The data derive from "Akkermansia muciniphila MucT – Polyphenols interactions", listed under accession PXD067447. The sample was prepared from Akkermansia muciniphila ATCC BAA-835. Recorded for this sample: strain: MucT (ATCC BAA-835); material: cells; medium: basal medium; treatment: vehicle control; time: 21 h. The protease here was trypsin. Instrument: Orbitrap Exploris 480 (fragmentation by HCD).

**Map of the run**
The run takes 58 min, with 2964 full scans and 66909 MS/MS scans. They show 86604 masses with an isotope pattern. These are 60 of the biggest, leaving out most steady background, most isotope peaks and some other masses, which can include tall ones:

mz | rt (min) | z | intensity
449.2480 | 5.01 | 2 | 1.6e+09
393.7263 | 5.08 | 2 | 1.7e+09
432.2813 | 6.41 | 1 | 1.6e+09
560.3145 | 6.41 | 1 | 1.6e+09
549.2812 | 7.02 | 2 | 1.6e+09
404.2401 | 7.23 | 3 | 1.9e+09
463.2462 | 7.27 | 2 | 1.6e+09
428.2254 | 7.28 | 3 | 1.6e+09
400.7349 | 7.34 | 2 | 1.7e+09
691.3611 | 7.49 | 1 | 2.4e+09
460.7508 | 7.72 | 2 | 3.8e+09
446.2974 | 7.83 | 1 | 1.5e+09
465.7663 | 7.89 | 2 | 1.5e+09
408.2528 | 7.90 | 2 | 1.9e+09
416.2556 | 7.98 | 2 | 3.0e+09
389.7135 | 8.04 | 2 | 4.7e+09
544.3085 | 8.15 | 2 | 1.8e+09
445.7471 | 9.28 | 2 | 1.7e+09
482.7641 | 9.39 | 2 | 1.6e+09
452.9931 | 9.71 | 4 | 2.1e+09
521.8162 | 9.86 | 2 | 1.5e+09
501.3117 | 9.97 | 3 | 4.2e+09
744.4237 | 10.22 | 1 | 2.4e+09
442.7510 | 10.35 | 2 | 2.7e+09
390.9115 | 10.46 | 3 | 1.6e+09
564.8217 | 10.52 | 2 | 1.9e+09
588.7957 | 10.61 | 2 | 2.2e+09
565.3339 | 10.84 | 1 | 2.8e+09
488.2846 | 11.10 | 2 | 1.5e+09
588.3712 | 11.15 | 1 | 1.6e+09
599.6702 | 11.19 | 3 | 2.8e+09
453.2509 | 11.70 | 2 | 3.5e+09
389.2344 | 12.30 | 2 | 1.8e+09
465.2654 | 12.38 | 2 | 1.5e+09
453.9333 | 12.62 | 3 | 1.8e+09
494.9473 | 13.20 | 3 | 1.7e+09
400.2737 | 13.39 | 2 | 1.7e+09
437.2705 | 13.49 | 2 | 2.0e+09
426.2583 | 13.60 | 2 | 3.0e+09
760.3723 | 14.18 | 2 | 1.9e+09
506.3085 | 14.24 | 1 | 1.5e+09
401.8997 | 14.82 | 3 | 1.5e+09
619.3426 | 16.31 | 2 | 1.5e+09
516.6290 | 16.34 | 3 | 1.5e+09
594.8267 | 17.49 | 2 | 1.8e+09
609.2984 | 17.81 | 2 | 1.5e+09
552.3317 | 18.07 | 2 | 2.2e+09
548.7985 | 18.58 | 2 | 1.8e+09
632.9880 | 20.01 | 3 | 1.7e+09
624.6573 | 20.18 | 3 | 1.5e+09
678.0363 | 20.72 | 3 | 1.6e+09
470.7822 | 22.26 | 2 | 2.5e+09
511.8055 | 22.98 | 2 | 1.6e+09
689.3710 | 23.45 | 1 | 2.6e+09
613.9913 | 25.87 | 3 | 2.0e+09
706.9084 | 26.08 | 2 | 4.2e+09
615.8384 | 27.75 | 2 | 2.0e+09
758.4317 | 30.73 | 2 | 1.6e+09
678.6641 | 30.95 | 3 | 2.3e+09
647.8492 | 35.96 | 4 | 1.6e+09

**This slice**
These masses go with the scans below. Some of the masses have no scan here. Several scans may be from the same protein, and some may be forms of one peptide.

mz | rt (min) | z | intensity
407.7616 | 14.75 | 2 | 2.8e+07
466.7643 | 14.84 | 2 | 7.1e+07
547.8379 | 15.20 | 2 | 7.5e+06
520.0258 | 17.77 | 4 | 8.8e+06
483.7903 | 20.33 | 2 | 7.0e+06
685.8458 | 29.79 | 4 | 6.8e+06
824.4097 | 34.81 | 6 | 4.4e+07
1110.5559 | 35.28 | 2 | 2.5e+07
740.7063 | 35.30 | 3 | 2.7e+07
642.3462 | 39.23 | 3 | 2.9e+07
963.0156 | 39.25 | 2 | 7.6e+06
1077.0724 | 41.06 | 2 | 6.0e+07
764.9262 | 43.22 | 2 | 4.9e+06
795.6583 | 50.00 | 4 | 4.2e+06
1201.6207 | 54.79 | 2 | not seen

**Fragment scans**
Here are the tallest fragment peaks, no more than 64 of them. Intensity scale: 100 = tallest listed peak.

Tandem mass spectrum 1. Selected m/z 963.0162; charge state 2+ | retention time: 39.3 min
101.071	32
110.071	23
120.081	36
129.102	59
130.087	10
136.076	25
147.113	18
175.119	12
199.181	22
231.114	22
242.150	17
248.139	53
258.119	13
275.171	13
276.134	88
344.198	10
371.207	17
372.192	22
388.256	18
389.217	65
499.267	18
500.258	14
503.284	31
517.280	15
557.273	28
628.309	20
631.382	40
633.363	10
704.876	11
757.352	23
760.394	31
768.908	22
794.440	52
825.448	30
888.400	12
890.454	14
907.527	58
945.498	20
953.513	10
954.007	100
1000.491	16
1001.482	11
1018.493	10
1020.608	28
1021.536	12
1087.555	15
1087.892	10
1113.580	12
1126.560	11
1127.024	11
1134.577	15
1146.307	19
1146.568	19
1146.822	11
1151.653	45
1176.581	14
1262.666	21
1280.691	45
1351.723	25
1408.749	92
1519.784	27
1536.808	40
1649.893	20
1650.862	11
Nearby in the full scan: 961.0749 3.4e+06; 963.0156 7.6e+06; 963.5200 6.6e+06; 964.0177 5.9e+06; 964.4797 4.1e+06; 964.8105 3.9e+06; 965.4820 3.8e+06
Fragment matches:
- 101.071: a1
- 120.081: imm(F)
- 129.102: y1-18
- 130.087: y1-17
- 136.076: imm(Y)
- 147.113: y1
- 242.150: internal-IQ
- 248.139: a2
- 275.171: y2
- 276.134: b2
- 371.207: b3-18
- 372.192: b3-17
- 388.256: y3
- 389.217: b3
- 499.267: b4-18
- 503.284: y4
- 517.280: b4
- 557.273: b5-17
- 628.309: b6-17
- 631.382: y5
- 704.876: y12^2
- 757.352: b7-17
- 760.394: b13-18^2
- 768.908: y13^2
- 794.440: y6
- 825.448: y14^2
- 888.400: b8-17
- 907.527: y7
- 954.007: p-18^2
- 1000.491: b9-18
- 1001.482: b9-17
- 1018.493: b9
- 1020.608: y8
- 1113.580: b10-18
- 1151.653: y9
- 1262.666: y10-18
- 1280.691: y10
- 1351.723: y11
- 1408.749: y12
- 1536.808: y13
- 1649.893: y14
- 1650.862: b14
Sequences that fit: {"QFIQGAEMILYKDLQK": "99%"}
Protein: Glycosyltransferase RgtA/B/C/D-like domain-containing protein (Amuc_0313, B2UMU9)

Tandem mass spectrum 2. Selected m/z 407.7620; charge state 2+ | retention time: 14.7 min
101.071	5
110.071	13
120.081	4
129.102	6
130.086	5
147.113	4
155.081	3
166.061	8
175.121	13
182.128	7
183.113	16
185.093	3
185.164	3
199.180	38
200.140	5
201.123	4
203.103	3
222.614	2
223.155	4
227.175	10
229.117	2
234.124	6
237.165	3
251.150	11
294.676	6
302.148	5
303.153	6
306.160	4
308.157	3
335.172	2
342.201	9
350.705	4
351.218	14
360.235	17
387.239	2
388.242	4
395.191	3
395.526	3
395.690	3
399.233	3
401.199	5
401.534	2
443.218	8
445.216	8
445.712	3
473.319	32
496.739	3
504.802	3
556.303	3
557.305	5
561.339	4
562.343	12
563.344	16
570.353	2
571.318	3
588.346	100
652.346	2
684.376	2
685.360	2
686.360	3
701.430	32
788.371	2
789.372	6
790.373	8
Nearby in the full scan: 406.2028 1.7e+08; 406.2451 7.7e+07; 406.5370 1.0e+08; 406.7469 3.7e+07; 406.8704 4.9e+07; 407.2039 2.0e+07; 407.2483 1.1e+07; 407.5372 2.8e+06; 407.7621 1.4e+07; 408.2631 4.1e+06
Fragment matches:
- 175.121: y1
- 199.180: a2
- 201.123: internal-LD-28
- 227.175: b2
- 229.117: internal-LD
- 237.165: y4^2
- 294.676: y5^2
- 342.201: b3
- 351.218: y6^2
- 360.235: y3
- 473.319: y4
- 571.318: y5-17
- 588.346: y5
- 701.430: y6
Sequences that fit: {"LLDIGKR": "98%"}
Protein: Uncharacterized protein (Amuc_0793, B2UQ92)

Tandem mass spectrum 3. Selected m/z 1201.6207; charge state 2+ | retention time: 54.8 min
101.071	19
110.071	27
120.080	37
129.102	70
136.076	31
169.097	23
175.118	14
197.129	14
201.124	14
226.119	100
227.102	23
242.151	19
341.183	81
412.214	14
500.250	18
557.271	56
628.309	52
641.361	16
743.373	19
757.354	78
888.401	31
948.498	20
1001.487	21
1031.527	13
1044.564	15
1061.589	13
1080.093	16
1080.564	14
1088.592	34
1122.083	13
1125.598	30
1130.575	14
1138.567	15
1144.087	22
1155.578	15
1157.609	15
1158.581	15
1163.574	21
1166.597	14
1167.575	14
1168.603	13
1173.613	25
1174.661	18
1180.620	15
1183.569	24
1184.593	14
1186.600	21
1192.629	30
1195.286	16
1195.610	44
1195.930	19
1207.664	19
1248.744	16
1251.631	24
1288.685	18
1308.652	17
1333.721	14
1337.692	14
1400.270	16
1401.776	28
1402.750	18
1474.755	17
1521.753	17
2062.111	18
Fragment matches:
- 101.071: imm(Q)
- 120.080: imm(F)
- 136.076: imm(Y)
- 226.119: y2-18
- 227.102: y2-17
- 341.183: y3
- 412.214: y4
- 500.250: b4
- 557.271: b5
- 628.309: b6
- 641.361: y6
- 757.354: b7
- 888.401: b8
- 1001.487: b9
- 1031.527: b18^2
- 1144.087: b20^2
- 1192.629: p-18^2
- 1288.685: y11
- 1401.776: y12
Sequences that fit: {"[Gln->pyro-Glu]-QFIQGAEMILYKDLQKTAPQP": "99%"}
Protein: Glycosyltransferase RgtA/B/C/D-like domain-containing protein (Amuc_0313, B2UMU9)

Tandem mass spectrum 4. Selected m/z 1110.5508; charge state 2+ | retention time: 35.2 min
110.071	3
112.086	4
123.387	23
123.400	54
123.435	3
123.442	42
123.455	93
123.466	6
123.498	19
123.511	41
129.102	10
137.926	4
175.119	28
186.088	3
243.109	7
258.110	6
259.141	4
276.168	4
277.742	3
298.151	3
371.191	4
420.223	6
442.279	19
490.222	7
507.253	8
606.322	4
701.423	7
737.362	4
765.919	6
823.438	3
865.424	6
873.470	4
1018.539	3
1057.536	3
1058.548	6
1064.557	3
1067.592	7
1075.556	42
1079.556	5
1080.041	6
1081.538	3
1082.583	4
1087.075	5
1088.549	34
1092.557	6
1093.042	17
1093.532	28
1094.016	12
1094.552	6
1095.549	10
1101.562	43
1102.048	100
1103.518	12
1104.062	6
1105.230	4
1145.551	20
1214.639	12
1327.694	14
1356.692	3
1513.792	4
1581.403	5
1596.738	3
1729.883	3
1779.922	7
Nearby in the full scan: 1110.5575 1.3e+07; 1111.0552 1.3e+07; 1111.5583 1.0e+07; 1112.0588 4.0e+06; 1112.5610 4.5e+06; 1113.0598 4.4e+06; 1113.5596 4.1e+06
Fragment matches:
- 112.086: imm(R-17)
- 175.119: y1
- 186.088: b2
- 243.109: b3
- 259.141: y2-17
- 276.168: y2
- 420.223: y4
- 490.222: y5-17
- 507.253: y5
- 606.322: y6
- 737.362: y7
- 765.919: y13^2
- 865.424: y8
- 873.470: y15^2
- 1057.536: y10-18
- 1058.548: y10-17
- 1075.556: y10
- 1101.562: p-18^2
- 1102.048: p-17^2
- 1145.551: b10
- 1214.639: y11-17
- 1327.694: y12-17
- 1513.792: y13-17
Sequences that fit: {"GQGMTTNWLRPIQMVSGSTR": "99%"}
Protein: Glycosyltransferase RgtA/B/C/D-like domain-containing protein (Amuc_0313, B2UMU9)
Looks chimeric with: GAELLEKFLKEYRSDPVAR, charge 2, m/z 1111.10; its peaks: b3 258.110, b4 371.191, y4 442.279, b15 1779.922

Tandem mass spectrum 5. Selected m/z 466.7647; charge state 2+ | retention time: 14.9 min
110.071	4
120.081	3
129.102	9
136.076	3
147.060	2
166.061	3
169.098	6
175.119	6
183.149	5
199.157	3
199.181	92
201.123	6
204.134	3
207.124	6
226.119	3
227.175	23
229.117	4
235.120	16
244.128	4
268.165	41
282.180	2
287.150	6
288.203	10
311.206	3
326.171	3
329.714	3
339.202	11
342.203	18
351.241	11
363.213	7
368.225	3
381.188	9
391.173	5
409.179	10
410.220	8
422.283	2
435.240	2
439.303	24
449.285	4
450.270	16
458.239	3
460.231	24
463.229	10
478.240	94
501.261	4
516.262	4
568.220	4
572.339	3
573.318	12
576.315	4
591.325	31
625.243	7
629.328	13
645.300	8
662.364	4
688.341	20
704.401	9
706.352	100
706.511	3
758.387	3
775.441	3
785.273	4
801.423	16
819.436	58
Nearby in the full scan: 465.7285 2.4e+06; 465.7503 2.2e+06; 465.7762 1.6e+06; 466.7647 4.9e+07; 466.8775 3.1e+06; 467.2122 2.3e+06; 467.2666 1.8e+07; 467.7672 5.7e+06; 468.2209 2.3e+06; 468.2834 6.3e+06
Fragment matches: none
Sequences that fit: unidentified

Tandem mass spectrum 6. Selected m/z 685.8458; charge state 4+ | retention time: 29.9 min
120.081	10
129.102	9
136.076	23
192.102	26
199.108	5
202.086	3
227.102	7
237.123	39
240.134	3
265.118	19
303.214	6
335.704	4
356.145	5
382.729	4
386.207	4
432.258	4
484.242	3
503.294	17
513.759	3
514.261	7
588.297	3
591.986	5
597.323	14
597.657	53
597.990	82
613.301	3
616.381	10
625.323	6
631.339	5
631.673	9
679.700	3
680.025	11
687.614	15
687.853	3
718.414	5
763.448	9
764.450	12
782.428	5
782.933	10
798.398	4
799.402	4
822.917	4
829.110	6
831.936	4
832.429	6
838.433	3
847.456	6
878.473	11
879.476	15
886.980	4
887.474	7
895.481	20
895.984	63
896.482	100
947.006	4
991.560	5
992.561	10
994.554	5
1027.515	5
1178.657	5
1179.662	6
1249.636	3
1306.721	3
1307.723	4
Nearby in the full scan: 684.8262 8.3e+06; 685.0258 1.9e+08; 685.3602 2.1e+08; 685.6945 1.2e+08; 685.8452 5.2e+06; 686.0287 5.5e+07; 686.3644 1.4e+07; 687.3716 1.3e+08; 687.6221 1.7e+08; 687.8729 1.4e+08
Fragment matches:
- 120.081: imm(F)
- 129.102: y1-18
- 136.076: imm(Y)
- 303.214: y2
- 625.323: y11^2
- 838.433: y6
- 1249.636: y11
Sequences that fit: {"TQTAEKDFILTDQPSAVGWYADRK": "60%"}
Protein: Glycosyltransferase RgtA/B/C/D-like domain-containing protein (Amuc_0313, B2UMU9), if the peptide is right
Looks chimeric with: YTPEEKQSVLDFIAERK, charge 3, m/z 685.03; its peaks: b2 265.118, y3 432.258, y4 503.294, y5 616.381, y6 763.448, y7 878.473, y8 991.560

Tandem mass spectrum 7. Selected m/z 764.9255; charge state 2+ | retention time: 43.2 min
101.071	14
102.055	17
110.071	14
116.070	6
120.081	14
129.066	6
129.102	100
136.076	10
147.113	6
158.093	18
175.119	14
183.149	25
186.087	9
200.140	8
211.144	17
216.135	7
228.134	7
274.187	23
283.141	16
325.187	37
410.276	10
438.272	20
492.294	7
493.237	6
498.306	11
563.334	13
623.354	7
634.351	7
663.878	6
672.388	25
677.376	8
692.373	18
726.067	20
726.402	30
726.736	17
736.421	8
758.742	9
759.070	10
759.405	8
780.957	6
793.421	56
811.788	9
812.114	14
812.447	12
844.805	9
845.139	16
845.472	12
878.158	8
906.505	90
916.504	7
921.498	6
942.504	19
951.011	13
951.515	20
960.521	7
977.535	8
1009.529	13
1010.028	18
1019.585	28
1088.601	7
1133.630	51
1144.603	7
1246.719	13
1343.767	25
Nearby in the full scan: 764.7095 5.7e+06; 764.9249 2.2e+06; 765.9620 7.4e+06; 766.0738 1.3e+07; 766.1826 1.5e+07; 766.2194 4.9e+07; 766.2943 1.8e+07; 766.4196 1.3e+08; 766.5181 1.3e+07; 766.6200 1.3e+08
Fragment matches:
- 102.055: imm(E)
- 120.081: imm(F)
- 158.093: a2
- 175.119: y1
- 186.087: b2
- 283.141: b3
- 325.187: internal-PLN
- 438.272: internal-PLNI
- 492.294: y4
- 493.237: b5-17
- 563.334: y5
- 623.354: b6
- 663.878: y12-17^2
- 672.388: y12^2
- 692.373: y6
- 793.421: y7
- 906.505: y8
- 1019.585: y9
- 1133.630: y10
- 1246.719: y11
- 1343.767: y12
Sequences that fit: {"NAPLNILTEAAVFR": "99%"}
Protein: Glycosyltransferase RgtA/B/C/D-like domain-containing protein (Amuc_0313, B2UMU9)

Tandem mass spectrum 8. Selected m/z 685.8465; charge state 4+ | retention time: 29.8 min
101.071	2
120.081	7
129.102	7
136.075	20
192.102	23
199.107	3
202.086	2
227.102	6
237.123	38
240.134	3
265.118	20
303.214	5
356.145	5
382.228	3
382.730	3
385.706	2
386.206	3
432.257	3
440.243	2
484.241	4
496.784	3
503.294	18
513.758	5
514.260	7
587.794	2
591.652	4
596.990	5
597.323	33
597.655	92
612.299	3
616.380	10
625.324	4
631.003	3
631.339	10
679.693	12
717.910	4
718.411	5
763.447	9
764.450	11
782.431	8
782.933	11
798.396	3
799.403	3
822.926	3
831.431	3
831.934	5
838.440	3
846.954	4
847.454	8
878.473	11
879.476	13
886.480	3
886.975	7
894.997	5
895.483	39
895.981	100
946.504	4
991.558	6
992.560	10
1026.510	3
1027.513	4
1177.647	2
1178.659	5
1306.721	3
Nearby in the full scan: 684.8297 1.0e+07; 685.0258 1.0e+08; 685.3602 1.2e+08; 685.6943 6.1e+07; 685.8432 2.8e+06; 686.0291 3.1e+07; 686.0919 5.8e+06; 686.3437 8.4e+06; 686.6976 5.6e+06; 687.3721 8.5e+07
Fragment matches:
- 101.071: imm(Q)
- 120.081: imm(F)
- 129.102: y1-18
- 136.075: imm(Y)
- 303.214: y2
- 625.324: y11^2
Sequences that fit: {"TQTAEKDFILTDQPSAVGWYADRK": "60%"}
Protein: Glycosyltransferase RgtA/B/C/D-like domain-containing protein (Amuc_0313, B2UMU9), if the peptide is right
Looks chimeric with: YTPEEKQSVLDFIAERK, charge 3, m/z 685.03; its peaks: b2 265.118, y3 432.257, y4 503.294, y5 616.380, y6 763.447, y7 878.473, y8 991.558

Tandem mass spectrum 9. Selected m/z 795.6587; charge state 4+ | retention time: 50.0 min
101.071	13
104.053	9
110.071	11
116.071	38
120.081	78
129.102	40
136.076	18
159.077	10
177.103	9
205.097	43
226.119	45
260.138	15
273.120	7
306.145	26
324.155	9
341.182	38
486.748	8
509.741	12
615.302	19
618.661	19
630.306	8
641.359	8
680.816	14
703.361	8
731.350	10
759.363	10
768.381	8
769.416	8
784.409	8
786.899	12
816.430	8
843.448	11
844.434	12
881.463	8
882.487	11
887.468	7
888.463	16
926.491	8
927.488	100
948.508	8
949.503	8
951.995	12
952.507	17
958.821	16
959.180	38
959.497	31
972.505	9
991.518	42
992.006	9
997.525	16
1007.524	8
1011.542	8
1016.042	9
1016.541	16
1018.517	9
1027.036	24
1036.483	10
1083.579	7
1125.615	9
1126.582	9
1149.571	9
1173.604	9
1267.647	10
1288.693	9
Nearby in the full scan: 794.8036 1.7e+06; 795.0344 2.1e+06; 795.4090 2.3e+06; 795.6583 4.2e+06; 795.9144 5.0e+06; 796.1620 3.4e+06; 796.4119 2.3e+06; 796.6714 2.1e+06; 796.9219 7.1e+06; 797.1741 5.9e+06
Against scan 3, the neutral mass is about 777.38 Da heavier. Recurring here: scan 3's y3, y6 and y11.
Fragment matches:
- 101.071: imm(Q)
- 104.053: imm(M)
- 116.071: y1
- 120.081: imm(F)
- 136.076: imm(Y)
- 159.077: internal-GT
- 177.103: a2
- 205.097: b2
- 226.119: y2-18
- 306.145: b3
- 324.155: y3-17
- 341.182: y3
- 509.741: b9-18^2
- 630.306: b11-18^2
- 641.359: y6
- 731.350: internal-PDSRQF
- 759.363: b14-17^2
- 769.416: y7
- 882.487: y8
- 926.491: y24^3
- 951.995: y17^2
- 958.821: y25^3
- 997.525: y9
- 1007.524: y18-17^2
- 1011.542: y27^3
- 1016.042: y18^2
- 1016.541: y18^2 iso1
- 1036.483: b9
- 1125.615: y10
- 1149.571: b10
- 1288.693: y11
Sequences that fit: {"FGTPDSRQFIQGAEMILYKDLQKTAPQP": "99%"}
Protein: Glycosyltransferase RgtA/B/C/D-like domain-containing protein (Amuc_0313, B2UMU9)

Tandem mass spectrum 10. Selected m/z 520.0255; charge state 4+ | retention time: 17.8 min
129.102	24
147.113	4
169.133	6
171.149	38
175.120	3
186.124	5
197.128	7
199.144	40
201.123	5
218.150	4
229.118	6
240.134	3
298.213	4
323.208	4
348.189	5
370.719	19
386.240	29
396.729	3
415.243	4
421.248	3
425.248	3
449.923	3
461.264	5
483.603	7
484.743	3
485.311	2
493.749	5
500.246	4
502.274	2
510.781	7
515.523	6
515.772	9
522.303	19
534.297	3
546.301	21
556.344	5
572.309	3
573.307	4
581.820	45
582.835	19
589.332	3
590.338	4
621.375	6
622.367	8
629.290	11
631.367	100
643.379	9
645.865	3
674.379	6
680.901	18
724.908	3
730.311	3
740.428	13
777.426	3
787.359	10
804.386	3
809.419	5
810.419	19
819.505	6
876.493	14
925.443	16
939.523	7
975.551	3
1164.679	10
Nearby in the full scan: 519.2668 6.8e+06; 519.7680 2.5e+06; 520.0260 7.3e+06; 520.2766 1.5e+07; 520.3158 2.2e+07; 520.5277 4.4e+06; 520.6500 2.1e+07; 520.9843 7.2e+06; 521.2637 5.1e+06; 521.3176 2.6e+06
Fragment matches:
- 175.120: y1
- 396.729: y6^2
- 449.923: y12^3
- 483.603: y13^3
- 484.743: b9-18^2
- 493.749: b9^2
- 500.246: b4
- 502.274: y8-17^2
- 510.781: y8^2
- 515.523: p-18^4
- 515.772: p-17^4
- 546.301: y9^2
- 573.307: y10-17^2
- 581.820: y10^2
- 629.290: b5
- 645.865: y11^2
- 674.379: y12^2
- 724.908: y13^2
- 787.359: b7
Sequences that fit: {"VRDEETGKAAVEQIGRYR": "99%"}
Protein: Uncharacterized protein (Amuc_0793, B2UQ92)
Looks chimeric with: VVVPPKGAAPSAVPAAK, charge 3, m/z 520.32; its peaks: y1 147.113, b2 199.144, y2 218.150, b3 298.213, y4 386.240, y5 485.311, y6 556.344, y7 643.379, y8 740.428, b9 819.505, y11 939.523, y13 1164.679

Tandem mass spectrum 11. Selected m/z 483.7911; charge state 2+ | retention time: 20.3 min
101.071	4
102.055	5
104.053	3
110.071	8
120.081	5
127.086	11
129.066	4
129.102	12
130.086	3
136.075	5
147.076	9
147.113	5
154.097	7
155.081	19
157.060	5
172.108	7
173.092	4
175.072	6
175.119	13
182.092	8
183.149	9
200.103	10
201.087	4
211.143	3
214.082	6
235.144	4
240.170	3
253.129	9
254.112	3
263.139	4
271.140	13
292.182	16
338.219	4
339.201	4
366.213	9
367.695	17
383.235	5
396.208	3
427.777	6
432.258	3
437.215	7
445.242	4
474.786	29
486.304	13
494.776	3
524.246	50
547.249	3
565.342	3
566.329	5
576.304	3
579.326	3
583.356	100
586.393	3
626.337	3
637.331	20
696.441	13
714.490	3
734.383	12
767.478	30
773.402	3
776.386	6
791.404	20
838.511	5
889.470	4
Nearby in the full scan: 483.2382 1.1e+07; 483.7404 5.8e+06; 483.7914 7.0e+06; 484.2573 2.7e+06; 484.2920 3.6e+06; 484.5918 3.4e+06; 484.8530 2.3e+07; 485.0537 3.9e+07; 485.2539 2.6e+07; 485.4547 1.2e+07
Fragment matches:
- 101.071: a1
- 172.108: a2
- 175.119: y1
- 182.092: b2-18
- 183.149: internal-LP-28
- 200.103: b2
- 211.143: internal-LP
- 235.144: y4-17^2
- 253.129: b3-18
- 254.112: b3-17
- 271.140: b3
- 292.182: y5^2
- 366.213: b4-18
- 474.786: p-18^2
- 486.304: y4
- 565.342: y5-18
- 566.329: y5-17
- 583.356: y5
- 696.441: y6
- 767.478: y7
- 838.511: y8
Sequences that fit: {"QAALPPLTR": "99%"}
Protein: Uncharacterized protein (Amuc_0793, B2UQ92)
Looks chimeric with: SSGPISFDR, charge 2, m/z 483.24; its peaks: b2 175.072, y3 437.215, y4 524.246, y5 637.331, y6 734.383, y7 791.404

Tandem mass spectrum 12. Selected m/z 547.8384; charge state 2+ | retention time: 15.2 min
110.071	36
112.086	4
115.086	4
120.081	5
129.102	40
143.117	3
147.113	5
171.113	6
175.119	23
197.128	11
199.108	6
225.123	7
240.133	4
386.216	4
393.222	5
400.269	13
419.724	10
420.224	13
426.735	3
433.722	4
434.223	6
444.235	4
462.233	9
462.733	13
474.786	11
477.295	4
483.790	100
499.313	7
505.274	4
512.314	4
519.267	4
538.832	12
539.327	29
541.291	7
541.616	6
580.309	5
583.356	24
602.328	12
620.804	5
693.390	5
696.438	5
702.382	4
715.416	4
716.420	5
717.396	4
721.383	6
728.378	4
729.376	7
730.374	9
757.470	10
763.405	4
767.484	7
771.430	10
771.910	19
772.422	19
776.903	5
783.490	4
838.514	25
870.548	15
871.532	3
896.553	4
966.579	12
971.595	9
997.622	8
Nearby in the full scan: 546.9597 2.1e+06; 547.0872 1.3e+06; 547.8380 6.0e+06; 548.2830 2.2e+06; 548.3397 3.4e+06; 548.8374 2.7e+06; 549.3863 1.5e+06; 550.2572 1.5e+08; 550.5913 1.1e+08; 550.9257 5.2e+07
Compared with scan 11, this peptide measures about 128.09 Da heavier. The peaks in common include that scan's y1, y5, y6, y7 and y8.
Fragment matches:
- 112.086: imm(R-17)
- 175.119: y1
- 240.133: b2-17
- 474.786: y9-18^2
- 483.790: y9^2
- 512.314: b5
- 538.832: p-18^2
- 539.327: p-17^2
- 583.356: y5
- 696.438: y6
- 767.484: y7
- 838.514: y8
- 966.579: y9
Sequences that fit: {"KQAALPPLTR": "99%"}
Protein: Uncharacterized protein (Amuc_0793, B2UQ92)

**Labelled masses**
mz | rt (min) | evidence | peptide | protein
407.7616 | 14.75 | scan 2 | LLDIGKR | Uncharacterized protein (B2UQ92)
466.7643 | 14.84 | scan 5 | unknown | -
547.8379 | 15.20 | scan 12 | KQAALPPLTR | Uncharacterized protein (B2UQ92)
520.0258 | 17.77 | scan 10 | VRDEETGKAAVEQIGRYR | Uncharacterized protein (B2UQ92)
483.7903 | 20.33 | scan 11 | QAALPPLTR | Uncharacterized protein (B2UQ92)
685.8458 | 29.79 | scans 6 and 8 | TQTAEKDFILTDQPSAVGWYADRK (uncertain) | Glycosyltransferase RgtA/B/C/D-like domain-containing protein (B2UMU9), if the peptide is right
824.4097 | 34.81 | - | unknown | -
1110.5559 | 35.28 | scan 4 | GQGMTTNWLRPIQMVSGSTR | Glycosyltransferase RgtA/B/C/D-like domain-containing protein (B2UMU9)
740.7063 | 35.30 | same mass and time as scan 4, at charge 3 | GQGMTTNWLRPIQMVSGSTR | Glycosyltransferase RgtA/B/C/D-like domain-containing protein (B2UMU9)
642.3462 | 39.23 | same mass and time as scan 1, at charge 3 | QFIQGAEMILYKDLQK | Glycosyltransferase RgtA/B/C/D-like domain-containing protein (B2UMU9)
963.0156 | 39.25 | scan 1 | QFIQGAEMILYKDLQK | Glycosyltransferase RgtA/B/C/D-like domain-containing protein (B2UMU9)
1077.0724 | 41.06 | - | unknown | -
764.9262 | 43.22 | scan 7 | NAPLNILTEAAVFR | Glycosyltransferase RgtA/B/C/D-like domain-containing protein (B2UMU9)
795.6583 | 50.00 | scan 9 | FGTPDSRQFIQGAEMILYKDLQKTAPQP | Glycosyltransferase RgtA/B/C/D-like domain-containing protein (B2UMU9)
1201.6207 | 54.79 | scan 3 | [Gln->pyro-Glu]-QFIQGAEMILYKDLQKTAPQP | Glycosyltransferase RgtA/B/C/D-like domain-containing protein (B2UMU9)

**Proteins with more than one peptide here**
- Scans 1, 3, 4, 7 and 9: 5 peptides of Glycosyltransferase RgtA/B/C/D-like domain-containing protein (Amuc_0313, B2UMU9). These scans cover residues 52-71, 113-126 and 598-625 of its 625 residues. Scans 6 and 8 may belong here too.
- Scans 2, 10, 11 and 12: 4 peptides of Uncharacterized protein (Amuc_0793, B2UQ92). These scans cover residues 67-73, 177-194 and 203-212 of its 272 residues.